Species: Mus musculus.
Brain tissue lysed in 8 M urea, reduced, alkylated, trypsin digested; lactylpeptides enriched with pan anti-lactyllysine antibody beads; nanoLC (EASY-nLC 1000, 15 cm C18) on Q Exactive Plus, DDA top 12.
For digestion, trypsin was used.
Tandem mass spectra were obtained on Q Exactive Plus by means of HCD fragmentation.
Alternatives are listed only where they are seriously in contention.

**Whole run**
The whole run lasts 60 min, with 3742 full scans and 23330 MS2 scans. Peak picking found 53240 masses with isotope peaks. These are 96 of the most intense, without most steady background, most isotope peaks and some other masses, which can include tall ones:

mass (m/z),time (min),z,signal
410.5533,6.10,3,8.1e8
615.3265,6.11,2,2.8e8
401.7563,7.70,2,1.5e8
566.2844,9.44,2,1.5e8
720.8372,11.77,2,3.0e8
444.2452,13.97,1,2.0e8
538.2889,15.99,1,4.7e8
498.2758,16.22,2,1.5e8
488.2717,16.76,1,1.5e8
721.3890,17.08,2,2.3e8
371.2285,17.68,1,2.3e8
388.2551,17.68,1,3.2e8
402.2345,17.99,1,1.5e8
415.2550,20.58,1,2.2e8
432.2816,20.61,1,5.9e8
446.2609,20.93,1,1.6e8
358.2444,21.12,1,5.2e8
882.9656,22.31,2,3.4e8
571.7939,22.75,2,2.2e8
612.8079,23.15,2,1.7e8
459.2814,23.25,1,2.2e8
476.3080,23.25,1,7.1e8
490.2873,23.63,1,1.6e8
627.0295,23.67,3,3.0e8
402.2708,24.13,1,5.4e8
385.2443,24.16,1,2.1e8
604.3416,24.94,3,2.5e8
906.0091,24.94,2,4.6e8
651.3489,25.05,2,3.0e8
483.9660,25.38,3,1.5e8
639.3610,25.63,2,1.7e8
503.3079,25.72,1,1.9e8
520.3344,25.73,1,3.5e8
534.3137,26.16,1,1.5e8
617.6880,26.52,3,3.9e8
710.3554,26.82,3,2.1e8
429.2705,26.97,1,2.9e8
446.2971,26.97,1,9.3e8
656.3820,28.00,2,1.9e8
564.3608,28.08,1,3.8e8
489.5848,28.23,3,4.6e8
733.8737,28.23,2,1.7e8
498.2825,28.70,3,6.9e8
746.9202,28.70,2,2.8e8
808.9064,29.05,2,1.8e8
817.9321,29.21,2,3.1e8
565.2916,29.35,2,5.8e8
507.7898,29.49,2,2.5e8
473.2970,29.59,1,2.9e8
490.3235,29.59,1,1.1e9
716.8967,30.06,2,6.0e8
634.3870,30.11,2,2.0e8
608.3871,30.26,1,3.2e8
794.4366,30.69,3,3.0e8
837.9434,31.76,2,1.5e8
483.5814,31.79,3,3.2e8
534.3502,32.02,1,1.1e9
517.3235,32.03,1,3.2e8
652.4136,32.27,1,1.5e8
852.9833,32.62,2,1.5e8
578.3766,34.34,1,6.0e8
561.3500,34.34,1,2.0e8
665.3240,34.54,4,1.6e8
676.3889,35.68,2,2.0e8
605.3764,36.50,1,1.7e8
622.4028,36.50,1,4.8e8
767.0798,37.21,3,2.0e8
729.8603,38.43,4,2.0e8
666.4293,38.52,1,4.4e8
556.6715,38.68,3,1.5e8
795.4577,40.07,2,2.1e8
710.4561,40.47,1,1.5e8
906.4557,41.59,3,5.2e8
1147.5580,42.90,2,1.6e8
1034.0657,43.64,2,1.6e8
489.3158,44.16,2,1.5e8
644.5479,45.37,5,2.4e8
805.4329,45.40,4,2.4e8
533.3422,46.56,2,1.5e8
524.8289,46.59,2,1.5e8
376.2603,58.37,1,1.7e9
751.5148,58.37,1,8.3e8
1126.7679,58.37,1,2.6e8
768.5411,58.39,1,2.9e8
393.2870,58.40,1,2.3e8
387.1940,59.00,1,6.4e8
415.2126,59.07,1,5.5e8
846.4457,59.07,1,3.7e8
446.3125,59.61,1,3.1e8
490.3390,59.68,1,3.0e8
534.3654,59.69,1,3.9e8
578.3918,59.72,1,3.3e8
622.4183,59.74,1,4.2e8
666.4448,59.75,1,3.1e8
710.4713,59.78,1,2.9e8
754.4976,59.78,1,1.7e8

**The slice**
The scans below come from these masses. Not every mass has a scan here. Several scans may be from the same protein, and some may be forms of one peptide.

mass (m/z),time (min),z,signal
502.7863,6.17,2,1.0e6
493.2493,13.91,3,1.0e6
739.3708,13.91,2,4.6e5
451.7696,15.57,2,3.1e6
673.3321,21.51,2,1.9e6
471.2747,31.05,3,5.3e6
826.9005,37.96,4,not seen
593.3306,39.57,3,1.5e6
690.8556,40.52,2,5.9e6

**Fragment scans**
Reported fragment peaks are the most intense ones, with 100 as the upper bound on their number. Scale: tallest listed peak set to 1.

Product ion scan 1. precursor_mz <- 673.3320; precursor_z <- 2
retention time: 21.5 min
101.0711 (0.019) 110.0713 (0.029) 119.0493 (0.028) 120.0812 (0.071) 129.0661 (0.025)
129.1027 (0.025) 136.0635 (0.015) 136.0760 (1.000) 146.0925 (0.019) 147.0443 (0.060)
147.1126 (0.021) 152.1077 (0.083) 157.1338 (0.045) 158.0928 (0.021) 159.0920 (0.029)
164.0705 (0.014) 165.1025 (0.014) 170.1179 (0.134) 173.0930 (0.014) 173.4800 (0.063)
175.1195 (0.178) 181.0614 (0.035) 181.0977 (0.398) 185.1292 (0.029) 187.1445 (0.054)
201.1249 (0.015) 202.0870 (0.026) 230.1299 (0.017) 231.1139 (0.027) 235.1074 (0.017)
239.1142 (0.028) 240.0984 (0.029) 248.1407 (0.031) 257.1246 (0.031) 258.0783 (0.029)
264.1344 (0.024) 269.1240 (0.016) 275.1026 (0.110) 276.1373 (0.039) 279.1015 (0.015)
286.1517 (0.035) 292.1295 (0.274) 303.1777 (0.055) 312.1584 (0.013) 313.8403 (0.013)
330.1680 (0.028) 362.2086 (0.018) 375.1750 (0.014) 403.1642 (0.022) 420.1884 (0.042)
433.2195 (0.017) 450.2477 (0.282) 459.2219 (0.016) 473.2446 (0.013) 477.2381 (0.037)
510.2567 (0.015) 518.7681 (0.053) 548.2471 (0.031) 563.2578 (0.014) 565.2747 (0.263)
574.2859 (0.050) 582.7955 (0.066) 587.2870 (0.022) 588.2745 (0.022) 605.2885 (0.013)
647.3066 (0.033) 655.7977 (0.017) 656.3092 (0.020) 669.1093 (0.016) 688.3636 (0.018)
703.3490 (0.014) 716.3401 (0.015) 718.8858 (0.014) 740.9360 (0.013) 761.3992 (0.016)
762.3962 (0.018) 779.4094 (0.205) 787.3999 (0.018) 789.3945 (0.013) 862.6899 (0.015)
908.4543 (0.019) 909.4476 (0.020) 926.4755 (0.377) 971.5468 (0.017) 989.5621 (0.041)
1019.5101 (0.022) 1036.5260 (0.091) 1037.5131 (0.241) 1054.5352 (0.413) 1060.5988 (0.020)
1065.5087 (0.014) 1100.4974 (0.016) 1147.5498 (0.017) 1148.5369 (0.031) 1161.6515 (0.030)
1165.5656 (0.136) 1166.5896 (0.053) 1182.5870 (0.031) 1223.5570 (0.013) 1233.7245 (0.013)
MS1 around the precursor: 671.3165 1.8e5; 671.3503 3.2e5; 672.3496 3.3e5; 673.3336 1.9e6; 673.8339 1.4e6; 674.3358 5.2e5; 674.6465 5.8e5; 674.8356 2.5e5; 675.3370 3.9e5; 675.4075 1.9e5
Likeliest peptide: YQQFK[hydroxyisobutyryl]DFQR
ID confidence: probable, 90%
Protein: Spliceosome RNA helicase Ddx39b (Ddx39b, Q9Z1N5) (or a close relative)
Annotation: Q immonium = 101.0711; F immonium = 120.0812; Y immonium = 136.0760; y1-NH3+ = 158.0928; y1+ = 175.1195; int QF-CO = 248.1407; int QQ = 257.1246; a2+ = 264.1344; b2-NH3+ = 275.1026; int QF = 276.1373; y2-NH3+ = 286.1517; b2+ = 292.1295; y2+ = 303.1777; int K[hydroxyisobutyryl]D = 330.1680; int FK[hydroxyisobutyryl] = 362.2086; b3-NH3+ = 403.1642; b3+ = 420.1884; y3-NH3+ = 433.2195; y3+ = 450.2477; int FK[hydroxyisobutyryl]D = 477.2381; y7-H2O++ = 518.7681; y4-NH3+ = 548.2471; y4+ = 565.2747; y8-H2O++ = 582.7955; y5-H2O+ = 761.3992; y5+ = 779.4094; y6-NH3+ = 909.4476; y6+ = 926.4755; y7-H2O+ = 1036.5260; y7-NH3+ = 1037.5131; y7+ = 1054.5352; y8-NH3+ = 1165.5656; y8+ = 1182.5870

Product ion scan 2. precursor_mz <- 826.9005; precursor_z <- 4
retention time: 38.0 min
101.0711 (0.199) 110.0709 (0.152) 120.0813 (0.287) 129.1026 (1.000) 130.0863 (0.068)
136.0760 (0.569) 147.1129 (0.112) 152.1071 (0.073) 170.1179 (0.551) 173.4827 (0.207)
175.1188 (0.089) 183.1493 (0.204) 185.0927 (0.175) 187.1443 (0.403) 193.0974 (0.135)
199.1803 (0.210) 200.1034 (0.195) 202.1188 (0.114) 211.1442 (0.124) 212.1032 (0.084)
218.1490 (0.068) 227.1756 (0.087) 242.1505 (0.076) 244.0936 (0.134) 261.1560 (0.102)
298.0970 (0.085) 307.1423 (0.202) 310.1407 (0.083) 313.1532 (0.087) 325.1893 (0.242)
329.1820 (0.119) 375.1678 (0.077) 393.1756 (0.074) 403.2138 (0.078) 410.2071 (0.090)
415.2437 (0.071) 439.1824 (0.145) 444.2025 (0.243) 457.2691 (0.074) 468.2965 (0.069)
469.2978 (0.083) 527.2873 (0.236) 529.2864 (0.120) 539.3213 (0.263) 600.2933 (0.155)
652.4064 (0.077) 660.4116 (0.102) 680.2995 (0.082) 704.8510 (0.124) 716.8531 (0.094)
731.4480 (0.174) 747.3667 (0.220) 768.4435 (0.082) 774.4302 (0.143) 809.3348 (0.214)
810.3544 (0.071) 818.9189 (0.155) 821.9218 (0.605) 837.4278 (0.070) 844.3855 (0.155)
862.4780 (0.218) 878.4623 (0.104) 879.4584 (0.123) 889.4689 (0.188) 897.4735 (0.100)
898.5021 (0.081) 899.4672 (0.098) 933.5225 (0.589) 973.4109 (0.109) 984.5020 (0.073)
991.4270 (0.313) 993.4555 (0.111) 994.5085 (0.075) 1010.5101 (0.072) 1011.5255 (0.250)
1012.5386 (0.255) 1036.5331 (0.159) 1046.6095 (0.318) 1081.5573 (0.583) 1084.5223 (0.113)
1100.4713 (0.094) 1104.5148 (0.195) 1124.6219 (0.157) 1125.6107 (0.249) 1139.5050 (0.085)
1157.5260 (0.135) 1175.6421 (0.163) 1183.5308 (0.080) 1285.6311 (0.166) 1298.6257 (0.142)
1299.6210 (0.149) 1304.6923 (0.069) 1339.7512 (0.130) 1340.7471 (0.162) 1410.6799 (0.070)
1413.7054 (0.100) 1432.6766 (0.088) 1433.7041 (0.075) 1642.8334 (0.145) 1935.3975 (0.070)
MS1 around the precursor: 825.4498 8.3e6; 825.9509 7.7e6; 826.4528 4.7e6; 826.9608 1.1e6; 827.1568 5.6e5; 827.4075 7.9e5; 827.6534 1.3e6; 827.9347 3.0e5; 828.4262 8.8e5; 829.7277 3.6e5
Likeliest peptide: GYKPPDEGPSEYQTIPLNK[hydroxyisobutyryl]IEDFGVHC[Carbamidomethyl]K
ID confidence: uncertain, 40%
Protein: COP9 signalosome complex subunit 5 (Cops5, O35864), if the peptide is right
Annotation: Q immonium = 101.0711; H immonium = 110.0709; F immonium = 120.0813; y1-H2O+ = 129.1026; y1-NH3+ = 130.0863; Y immonium = 136.0760; y1+ = 147.1129; a2+ = 193.0974; y2+ = 307.1423; int PPD = 310.1407; int PLN = 325.1893; int YQT-H2O = 375.1678; int YQT = 393.1756; int PPDE = 439.1824; y3+ = 444.2025; int K[hydroxyisobutyryl]IE = 457.2691; int PLNK[hydroxyisobutyryl] = 539.3213; y5+ = 600.2933; int PLNK[hydroxyisobutyryl]I = 652.4064; y11++ = 716.8531; y6+ = 747.3667; y13++ = 821.9218; b8+ = 844.3855; y14++ = 878.4623; y8-H2O+ = 973.4109; y16-NH3++ = 984.5020; y8+ = 991.4270; y9+ = 1104.5148; b11-H2O+ = 1139.5050; b11+ = 1157.5260; y11+ = 1432.6766; y13+ = 1642.8334

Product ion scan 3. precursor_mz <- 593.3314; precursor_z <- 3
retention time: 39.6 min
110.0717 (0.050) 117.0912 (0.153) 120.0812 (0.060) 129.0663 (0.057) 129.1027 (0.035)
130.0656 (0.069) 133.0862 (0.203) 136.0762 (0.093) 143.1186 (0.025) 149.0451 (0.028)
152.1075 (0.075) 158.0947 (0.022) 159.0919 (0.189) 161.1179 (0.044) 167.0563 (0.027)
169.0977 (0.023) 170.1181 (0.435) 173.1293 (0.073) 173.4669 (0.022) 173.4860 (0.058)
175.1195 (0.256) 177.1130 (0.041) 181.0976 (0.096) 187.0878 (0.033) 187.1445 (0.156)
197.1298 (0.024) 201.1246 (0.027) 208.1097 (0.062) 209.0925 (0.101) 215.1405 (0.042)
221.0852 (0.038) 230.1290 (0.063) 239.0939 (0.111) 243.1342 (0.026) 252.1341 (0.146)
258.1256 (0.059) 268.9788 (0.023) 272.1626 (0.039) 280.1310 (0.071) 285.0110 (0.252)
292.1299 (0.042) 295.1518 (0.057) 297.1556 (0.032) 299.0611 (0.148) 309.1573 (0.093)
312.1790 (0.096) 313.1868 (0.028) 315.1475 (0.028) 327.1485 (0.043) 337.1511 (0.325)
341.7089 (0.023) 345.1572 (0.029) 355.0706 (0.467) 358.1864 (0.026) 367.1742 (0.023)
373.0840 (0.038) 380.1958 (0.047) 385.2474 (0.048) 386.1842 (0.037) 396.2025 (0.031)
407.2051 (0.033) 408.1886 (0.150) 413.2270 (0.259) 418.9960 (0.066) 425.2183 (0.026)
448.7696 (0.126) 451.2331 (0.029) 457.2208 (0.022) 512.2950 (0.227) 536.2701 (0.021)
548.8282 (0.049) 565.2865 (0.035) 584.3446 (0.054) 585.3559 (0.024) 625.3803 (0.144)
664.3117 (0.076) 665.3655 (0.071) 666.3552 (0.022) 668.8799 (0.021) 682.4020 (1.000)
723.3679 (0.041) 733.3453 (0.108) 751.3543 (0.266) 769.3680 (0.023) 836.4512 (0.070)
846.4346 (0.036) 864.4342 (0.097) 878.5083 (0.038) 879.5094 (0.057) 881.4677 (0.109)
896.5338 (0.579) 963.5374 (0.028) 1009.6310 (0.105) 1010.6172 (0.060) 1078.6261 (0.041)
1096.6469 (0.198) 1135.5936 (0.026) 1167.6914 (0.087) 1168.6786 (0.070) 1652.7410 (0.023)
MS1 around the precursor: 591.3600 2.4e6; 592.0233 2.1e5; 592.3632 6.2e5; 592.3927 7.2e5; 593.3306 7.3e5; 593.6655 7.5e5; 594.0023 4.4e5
Likeliest peptide: QPAGAWASIK[hydroxyisobutyryl]GLVTHR
ID confidence: probable, 90%
Protein: A-kinase anchor protein 5 (Akap5, D3YVF0)
Annotation: H immonium = 110.0717; int AG = 129.0663; y1-NH3+ = 158.0947; W immonium = 159.0919; int PA = 169.0977; int SI-CO = 173.1293; y1+ = 175.1195; int SI = 201.1246; b2-H2O+ = 208.1097; b2-NH3+ = 209.0925; int AW-CO = 230.1290; int AW = 258.1256; int K[hydroxyisobutyryl]G = 272.1626; b3-NH3+ = 280.1310; y2-NH3+ = 295.1518; b3+ = 297.1556; y2+ = 312.1790; int GAW = 315.1475; int WAS-H2O = 327.1485; b4-NH3+ = 337.1511; y6++ = 341.7089; int WAS = 345.1572; int IK[hydroxyisobutyryl]G = 385.2474; int AGAW = 386.1842; y3-NH3+ = 396.2025; b5-H2O+ = 407.2051; b5-NH3+ = 408.1886; y3+ = 413.2270; b5+ = 425.2183; y7++ = 448.7696; y4+ = 512.2950; y9++ = 548.8282; y10++ = 584.3446; y5+ = 625.3803; b7-H2O+ = 664.3117; y6-NH3+ = 665.3655; y11-NH3++ = 668.8799; y6+ = 682.4020; b8-H2O+ = 751.3543; b8+ = 769.3680; b9-H2O+ = 864.4342; y7-NH3+ = 879.5094; y7+ = 896.5338; y8+ = 1009.6310; y9-H2O+ = 1078.6261; y9+ = 1096.6469; b11-H2O+ = 1135.5936; y10+ = 1167.6914

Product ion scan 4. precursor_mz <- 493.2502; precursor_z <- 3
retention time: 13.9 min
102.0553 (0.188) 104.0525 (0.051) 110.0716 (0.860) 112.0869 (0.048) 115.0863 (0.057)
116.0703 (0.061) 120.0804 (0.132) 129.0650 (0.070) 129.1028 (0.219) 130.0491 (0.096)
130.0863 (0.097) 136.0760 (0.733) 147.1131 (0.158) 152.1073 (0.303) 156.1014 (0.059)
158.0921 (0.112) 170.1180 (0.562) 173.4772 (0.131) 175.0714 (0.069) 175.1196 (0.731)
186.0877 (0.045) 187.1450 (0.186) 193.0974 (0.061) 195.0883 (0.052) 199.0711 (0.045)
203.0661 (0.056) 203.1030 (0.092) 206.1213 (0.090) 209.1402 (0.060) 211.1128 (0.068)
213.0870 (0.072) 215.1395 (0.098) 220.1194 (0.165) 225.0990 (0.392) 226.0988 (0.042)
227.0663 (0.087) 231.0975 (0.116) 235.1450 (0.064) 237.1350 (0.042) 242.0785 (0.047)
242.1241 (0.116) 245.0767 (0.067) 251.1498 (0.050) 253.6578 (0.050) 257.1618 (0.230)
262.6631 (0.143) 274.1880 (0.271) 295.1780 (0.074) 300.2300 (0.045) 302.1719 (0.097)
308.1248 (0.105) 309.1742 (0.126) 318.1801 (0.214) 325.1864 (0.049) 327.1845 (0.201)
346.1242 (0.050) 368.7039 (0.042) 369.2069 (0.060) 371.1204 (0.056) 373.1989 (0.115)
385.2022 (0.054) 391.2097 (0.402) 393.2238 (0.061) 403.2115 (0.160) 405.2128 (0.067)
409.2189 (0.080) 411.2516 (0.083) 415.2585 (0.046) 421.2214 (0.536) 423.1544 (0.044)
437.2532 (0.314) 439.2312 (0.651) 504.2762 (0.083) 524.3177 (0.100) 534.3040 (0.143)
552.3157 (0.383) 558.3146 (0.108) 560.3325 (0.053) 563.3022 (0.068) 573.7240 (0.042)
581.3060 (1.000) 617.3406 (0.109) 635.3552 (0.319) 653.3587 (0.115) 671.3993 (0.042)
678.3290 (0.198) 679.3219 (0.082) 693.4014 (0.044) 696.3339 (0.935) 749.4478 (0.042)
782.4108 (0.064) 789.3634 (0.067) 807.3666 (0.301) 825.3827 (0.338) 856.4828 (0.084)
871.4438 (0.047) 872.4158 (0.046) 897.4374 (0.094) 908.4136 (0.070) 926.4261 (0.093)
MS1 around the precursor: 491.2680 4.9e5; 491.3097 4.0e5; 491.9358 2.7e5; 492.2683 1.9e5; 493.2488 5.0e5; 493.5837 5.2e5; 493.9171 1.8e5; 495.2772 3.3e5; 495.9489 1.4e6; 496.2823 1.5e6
Likeliest peptide: HSK[hydroxyisobutyryl]LTEDSGYVR
ID confidence: probable, 90%
Protein: A-kinase anchor protein 5 (Akap5, D3YVF0)
Annotation: E immonium = 102.0553; H immonium = 110.0716; R-NH3 immonium = 112.0869; Y immonium = 136.0760; y1-NH3+ = 158.0921; int DS-CO = 175.0714; y1+ = 175.1196; int LT-CO = 187.1450; int DS = 203.0661; int TE-CO = 203.1030; b3-H2O++ = 211.1128; int TE-H2O = 213.0870; int LT = 215.1395; b3++ = 220.1194; b2+ = 225.0990; int ED-H2O = 227.0663; int TE = 231.0975; int ED = 245.0767; y2-NH3+ = 257.1618; y2+ = 274.1880; int SK[hydroxyisobutyryl] = 302.1719; int SGY = 308.1248; b5-H2O++ = 318.1801; b5++ = 327.1845; int TED = 346.1242; int SK[hydroxyisobutyryl]L = 415.2585; b3-H2O+ = 421.2214; int DSGY = 423.1544; y3+ = 437.2532; b3+ = 439.2312; a4+ = 524.3177; b4-H2O+ = 534.3040; b4+ = 552.3157; int K[hydroxyisobutyryl]LTE = 558.3146; y5+ = 581.3060; b5-H2O+ = 635.3552; b5+ = 653.3587; y6-H2O+ = 678.3290; y6+ = 696.3339; b6+ = 782.4108; y7-H2O+ = 807.3666; y7+ = 825.3827; b7+ = 897.4374; y8-H2O+ = 908.4136; y8+ = 926.4261

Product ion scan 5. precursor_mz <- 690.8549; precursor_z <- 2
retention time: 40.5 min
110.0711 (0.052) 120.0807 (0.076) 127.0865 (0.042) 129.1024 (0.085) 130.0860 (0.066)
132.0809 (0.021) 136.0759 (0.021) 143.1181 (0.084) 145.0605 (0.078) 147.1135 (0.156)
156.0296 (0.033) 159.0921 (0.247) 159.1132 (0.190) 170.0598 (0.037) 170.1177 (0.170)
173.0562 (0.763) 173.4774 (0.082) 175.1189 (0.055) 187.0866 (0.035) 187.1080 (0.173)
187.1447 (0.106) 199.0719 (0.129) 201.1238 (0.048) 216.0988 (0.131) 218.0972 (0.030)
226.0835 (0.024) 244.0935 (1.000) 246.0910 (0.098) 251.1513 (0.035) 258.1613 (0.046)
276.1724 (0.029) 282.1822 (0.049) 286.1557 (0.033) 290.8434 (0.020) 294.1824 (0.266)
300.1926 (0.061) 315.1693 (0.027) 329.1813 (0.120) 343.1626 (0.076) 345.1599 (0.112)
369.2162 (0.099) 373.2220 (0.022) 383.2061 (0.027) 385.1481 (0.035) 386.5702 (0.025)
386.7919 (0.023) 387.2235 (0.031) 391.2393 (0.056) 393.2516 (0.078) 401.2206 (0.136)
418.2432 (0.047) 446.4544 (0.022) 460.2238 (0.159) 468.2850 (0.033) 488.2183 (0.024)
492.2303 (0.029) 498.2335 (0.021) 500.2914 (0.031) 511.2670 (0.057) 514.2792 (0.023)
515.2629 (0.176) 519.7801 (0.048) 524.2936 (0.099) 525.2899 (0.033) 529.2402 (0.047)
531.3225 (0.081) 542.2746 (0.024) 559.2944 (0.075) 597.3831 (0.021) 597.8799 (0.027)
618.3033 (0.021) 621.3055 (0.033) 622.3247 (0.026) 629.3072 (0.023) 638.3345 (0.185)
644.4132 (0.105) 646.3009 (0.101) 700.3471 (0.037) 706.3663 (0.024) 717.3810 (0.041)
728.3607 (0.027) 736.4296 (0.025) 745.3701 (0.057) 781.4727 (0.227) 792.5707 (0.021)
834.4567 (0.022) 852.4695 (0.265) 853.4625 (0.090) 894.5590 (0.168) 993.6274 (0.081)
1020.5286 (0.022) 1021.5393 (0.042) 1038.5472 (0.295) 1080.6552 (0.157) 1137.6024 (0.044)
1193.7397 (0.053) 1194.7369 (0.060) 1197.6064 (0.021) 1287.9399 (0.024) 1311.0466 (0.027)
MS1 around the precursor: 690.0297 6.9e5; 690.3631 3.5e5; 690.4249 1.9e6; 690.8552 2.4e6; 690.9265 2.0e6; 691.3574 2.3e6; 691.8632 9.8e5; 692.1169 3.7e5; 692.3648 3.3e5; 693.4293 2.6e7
Likeliest peptide: DGAVWK[hydroxyisobutyryl]NMVFK
ID confidence: probable, 90%
Protein: NADH dehydrogenase [ubiquinone] 1 beta subcomplex subunit 6 (Ndufb6, Q3UIU2)
Annotation: F immonium = 120.0807; y1-H2O+ = 129.1024; y1-NH3+ = 130.0860; a2+ = 145.0605; y1+ = 147.1135; W immonium = 159.0921; b2+ = 173.0562; a3+ = 216.0988; int NM-CO = 218.0972; b3-H2O+ = 226.0835; b3+ = 244.0935; int NM = 246.0910; int VW-CO = 258.1613; y2-H2O+ = 276.1724; int VW = 286.1557; y2+ = 294.1824; a4+ = 315.1693; int K[hydroxyisobutyryl]N = 329.1813; b4+ = 343.1626; int NMV = 345.1599; int WK[hydroxyisobutyryl]-CO = 373.2220; y3+ = 393.2516; int WK[hydroxyisobutyryl] = 401.2206; int K[hydroxyisobutyryl]NM = 460.2238; int NMVF = 492.2303; int VWK[hydroxyisobutyryl] = 500.2914; y7-NH3++ = 511.2670; int WK[hydroxyisobutyryl]N = 515.2629; y7++ = 519.7801; y4+ = 524.2936; b5+ = 529.2402; int K[hydroxyisobutyryl]NMV = 559.2944; y5-NH3+ = 621.3055; y5+ = 638.3345; int WK[hydroxyisobutyryl]NM = 646.3009; y6+ = 852.4695; y7+ = 1038.5472

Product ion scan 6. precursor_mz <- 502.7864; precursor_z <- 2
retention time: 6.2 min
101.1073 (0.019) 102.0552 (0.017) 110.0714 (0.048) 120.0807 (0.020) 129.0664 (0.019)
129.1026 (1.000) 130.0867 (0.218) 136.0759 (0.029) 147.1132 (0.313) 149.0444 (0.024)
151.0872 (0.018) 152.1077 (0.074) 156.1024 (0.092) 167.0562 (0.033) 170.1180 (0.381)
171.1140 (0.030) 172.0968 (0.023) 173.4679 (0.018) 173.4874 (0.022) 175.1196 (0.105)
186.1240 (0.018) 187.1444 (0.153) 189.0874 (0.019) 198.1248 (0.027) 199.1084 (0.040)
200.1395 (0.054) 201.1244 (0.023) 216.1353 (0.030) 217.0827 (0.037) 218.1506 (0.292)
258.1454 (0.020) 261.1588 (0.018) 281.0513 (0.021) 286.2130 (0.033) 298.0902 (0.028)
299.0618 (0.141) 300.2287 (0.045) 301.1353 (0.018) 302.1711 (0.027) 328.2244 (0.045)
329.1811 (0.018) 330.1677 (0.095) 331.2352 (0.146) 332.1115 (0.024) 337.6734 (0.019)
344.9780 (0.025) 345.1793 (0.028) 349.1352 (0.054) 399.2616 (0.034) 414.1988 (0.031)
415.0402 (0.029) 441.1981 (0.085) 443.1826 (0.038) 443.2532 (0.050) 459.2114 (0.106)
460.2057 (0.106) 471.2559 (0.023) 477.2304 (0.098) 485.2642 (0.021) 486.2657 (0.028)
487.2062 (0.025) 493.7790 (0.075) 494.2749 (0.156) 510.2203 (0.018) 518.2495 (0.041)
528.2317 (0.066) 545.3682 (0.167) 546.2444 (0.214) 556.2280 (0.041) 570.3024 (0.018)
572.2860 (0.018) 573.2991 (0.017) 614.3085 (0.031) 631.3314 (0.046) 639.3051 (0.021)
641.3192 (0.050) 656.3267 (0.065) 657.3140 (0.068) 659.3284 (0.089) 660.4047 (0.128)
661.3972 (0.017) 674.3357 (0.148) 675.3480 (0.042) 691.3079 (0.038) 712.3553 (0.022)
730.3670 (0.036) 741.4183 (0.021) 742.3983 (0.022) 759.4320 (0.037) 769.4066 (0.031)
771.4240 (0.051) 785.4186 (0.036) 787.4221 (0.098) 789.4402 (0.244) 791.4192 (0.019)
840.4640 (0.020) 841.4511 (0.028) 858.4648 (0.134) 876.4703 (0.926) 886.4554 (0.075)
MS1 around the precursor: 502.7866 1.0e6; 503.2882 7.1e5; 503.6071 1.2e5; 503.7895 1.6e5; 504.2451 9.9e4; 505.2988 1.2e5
Likeliest peptide: KSEDK[hydroxyisobutyryl]LAK
ID confidence: probable, 90%
Protein: COP9 signalosome complex subunit 5 (Cops5, O35864)
Annotation: a1+ = 101.1073; E immonium = 102.0552; y1-H2O+ = 129.1026; y1-NH3+ = 130.0867; y1+ = 147.1132; int SE-CO = 189.0874; b2-H2O+ = 198.1248; b2-NH3+ = 199.1084; y2-H2O+ = 200.1395; y2-NH3+ = 201.1244; b2+ = 216.1353; int SE = 217.0827; y2+ = 218.1506; int K[hydroxyisobutyryl]L-CO = 300.2287; int DK[hydroxyisobutyryl]-CO = 302.1711; int K[hydroxyisobutyryl]L = 328.2244; int DK[hydroxyisobutyryl] = 330.1677; y3+ = 331.2352; int SED = 332.1115; b5++ = 337.6734; b3+ = 345.1793; int K[hydroxyisobutyryl]LA = 399.2616; int EDK[hydroxyisobutyryl]-H2O = 441.1981; b4-NH3+ = 443.1826; int DK[hydroxyisobutyryl]L = 443.2532; int EDK[hydroxyisobutyryl] = 459.2114; b4+ = 460.2057; p-H2O++ = 493.7790; p-NH3++ = 494.2749; y4+ = 545.3682; int SEDK[hydroxyisobutyryl] = 546.2444; b5-H2O+ = 656.3267; b5-NH3+ = 657.3140; b5+ = 674.3357; a6+ = 759.4320; b6-H2O+ = 769.4066; y6-H2O+ = 771.4240; b6+ = 787.4221; y6+ = 789.4402; b7+ = 858.4648; y7+ = 876.4703

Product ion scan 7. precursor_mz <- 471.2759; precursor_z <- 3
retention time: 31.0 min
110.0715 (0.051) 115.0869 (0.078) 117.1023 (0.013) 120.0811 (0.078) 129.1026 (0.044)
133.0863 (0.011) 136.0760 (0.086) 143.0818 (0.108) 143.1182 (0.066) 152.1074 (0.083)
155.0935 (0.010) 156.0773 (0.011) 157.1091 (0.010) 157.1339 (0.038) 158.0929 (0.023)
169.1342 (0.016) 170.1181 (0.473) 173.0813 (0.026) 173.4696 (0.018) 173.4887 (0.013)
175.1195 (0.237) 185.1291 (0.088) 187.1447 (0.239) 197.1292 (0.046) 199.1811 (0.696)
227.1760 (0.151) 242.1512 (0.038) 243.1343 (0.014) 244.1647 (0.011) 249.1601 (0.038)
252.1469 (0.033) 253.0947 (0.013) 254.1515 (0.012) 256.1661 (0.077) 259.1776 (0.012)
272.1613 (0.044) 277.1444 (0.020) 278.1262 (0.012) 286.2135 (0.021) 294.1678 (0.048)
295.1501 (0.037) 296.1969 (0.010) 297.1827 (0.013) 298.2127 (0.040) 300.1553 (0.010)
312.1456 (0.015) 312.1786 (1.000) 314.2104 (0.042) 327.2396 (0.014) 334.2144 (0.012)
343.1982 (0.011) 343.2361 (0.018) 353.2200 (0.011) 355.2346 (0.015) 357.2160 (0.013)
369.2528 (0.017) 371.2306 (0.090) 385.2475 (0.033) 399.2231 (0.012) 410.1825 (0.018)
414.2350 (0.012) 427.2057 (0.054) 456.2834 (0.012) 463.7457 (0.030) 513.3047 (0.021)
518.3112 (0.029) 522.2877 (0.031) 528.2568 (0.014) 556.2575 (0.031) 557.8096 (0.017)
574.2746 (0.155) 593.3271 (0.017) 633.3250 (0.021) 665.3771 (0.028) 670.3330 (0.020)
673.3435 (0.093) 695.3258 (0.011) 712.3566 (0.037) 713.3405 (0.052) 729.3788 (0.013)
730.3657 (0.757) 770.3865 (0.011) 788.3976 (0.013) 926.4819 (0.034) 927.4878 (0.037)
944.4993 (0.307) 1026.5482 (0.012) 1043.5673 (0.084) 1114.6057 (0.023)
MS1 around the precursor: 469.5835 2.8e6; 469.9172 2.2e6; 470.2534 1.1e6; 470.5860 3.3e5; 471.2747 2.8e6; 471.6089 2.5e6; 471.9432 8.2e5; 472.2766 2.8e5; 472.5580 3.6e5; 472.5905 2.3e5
Likeliest peptide: LIAAVK[hydroxyisobutyryl]GVFDHR
ID confidence: probable, 90%
Protein: Sorting nexin-2 (Snx2, Q9CWK8)
Annotation: H immonium = 110.0715; int AA-CO = 115.0869; F immonium = 120.0811; int AA = 143.0818; y1-H2O+ = 157.1091; int IA-CO = 157.1339; y1-NH3+ = 158.0929; y1+ = 175.1195; int IA = 185.1291; a2+ = 199.1811; b2+ = 227.1760; int AAV = 242.1512; int K[hydroxyisobutyryl]G-CO = 244.1647; int DH = 253.0947; int IAA = 256.1661; int K[hydroxyisobutyryl]G = 272.1613; int VK[hydroxyisobutyryl]-CO = 286.2135; y2-H2O+ = 294.1678; y2-NH3+ = 295.1501; b3+ = 298.2127; y2+ = 312.1786; int VK[hydroxyisobutyryl] = 314.2104; int IAAV = 355.2346; b4+ = 369.2528; int VK[hydroxyisobutyryl]G = 371.2306; int AVK[hydroxyisobutyryl] = 385.2475; y3-NH3+ = 410.1825; y3+ = 427.2057; int AAVK[hydroxyisobutyryl] = 456.2834; y7-H2O++ = 463.7457; y8++ = 522.2877; y9++ = 557.8096; y4+ = 574.2746; y10++ = 593.3271; y5+ = 673.3435; y6-H2O+ = 712.3566; y6-NH3+ = 713.3405; y6+ = 730.3657; y7-H2O+ = 926.4819; y7-H2O+ isotope = 927.4878; y7+ = 944.4993; y8-NH3+ = 1026.5482; y8+ = 1043.5673; y9+ = 1114.6057

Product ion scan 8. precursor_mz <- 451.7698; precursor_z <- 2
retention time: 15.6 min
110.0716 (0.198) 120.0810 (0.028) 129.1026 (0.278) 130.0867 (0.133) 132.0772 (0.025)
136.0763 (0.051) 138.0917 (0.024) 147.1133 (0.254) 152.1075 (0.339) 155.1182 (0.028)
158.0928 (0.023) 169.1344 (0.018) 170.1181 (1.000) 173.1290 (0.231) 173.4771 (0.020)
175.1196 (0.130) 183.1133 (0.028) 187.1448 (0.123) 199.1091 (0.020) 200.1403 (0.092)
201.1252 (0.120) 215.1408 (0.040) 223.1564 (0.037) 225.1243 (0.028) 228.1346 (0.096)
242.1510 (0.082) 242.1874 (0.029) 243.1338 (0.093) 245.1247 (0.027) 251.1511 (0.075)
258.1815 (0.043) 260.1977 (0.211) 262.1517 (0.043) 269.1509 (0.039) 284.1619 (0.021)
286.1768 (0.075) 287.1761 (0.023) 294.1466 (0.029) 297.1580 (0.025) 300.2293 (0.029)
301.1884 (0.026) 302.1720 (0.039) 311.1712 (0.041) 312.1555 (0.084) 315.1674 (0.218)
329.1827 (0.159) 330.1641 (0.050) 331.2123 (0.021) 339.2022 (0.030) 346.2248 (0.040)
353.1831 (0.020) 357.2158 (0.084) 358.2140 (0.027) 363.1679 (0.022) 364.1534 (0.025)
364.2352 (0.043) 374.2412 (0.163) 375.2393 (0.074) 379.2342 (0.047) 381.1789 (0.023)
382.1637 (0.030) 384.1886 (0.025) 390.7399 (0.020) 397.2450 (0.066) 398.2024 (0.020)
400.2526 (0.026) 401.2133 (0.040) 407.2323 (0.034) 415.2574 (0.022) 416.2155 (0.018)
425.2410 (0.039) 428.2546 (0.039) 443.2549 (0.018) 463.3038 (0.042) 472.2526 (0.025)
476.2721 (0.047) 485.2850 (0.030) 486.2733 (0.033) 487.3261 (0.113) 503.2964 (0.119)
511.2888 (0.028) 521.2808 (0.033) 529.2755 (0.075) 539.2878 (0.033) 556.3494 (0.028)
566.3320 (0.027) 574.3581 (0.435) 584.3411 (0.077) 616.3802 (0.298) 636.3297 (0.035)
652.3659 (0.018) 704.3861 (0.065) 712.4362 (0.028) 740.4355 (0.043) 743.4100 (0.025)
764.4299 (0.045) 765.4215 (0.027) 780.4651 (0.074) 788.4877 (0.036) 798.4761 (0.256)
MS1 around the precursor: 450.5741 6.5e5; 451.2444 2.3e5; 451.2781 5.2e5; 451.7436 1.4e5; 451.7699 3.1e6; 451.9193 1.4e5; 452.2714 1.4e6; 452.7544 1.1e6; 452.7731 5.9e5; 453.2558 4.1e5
Likeliest peptide: NK[hydroxyisobutyryl]SLNLK
ID confidence: probable, 90%
Protein: Spliceosome RNA helicase Ddx39b (Ddx39b, Q9Z1N5)
Annotation: y1-H2O+ = 129.1026; y1-NH3+ = 130.0867; y1+ = 147.1133; y2-H2O+ = 242.1874; y2+ = 260.1977; int SLN-H2O = 297.1580; a2+ = 301.1884; b2-H2O+ = 311.1712; b2-NH3+ = 312.1555; int SLN = 315.1674; b2+ = 329.1827; y3-NH3+ = 357.2158; y3+ = 374.2412; int K[hydroxyisobutyryl]SL-H2O = 397.2450; b3-H2O+ = 398.2024; int K[hydroxyisobutyryl]SL = 415.2574; b3+ = 416.2155; int SLNL = 428.2546; p-NH3++ = 443.2549; y4+ = 487.3261; b4-H2O+ = 511.2888; y5-H2O+ = 556.3494; y5+ = 574.3581; y6+ = 788.4877

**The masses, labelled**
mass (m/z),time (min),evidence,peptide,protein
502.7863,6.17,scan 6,KSEDK[hydroxyisobutyryl]LAK,Cops5
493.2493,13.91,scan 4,HSK[hydroxyisobutyryl]LTEDSGYVR,Akap5
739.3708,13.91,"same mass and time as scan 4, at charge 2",HSK[hydroxyisobutyryl]LTEDSGYVR,Akap5
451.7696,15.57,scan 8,NK[hydroxyisobutyryl]SLNLK,Ddx39b
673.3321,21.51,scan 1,YQQFK[hydroxyisobutyryl]DFQR,Ddx39b (or a close relative)
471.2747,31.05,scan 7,LIAAVK[hydroxyisobutyryl]GVFDHR,Snx2
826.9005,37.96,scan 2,GYKPPDEGPSEYQTIPLNK[hydroxyisobutyryl]IEDFGVHC[Carbamidomethyl]K (only a guess),"Cops5, if the peptide is right"
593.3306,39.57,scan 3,QPAGAWASIK[hydroxyisobutyryl]GLVTHR,Akap5
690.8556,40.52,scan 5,DGAVWK[hydroxyisobutyryl]NMVFK,Ndufb6

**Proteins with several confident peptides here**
- Scans 1 and 8: 2 peptides of Spliceosome RNA helicase Ddx39b (Ddx39b, Q9Z1N5). These scans cover residues 182-188 and 330-338 of its 428 residues. 1 of the peptides could also come from a close relative.
- Scans 3 and 4: 2 peptides of A-kinase anchor protein 5 (Akap5, D3YVF0). These scans cover residues 72-87 and 135-146 of its 745 residues.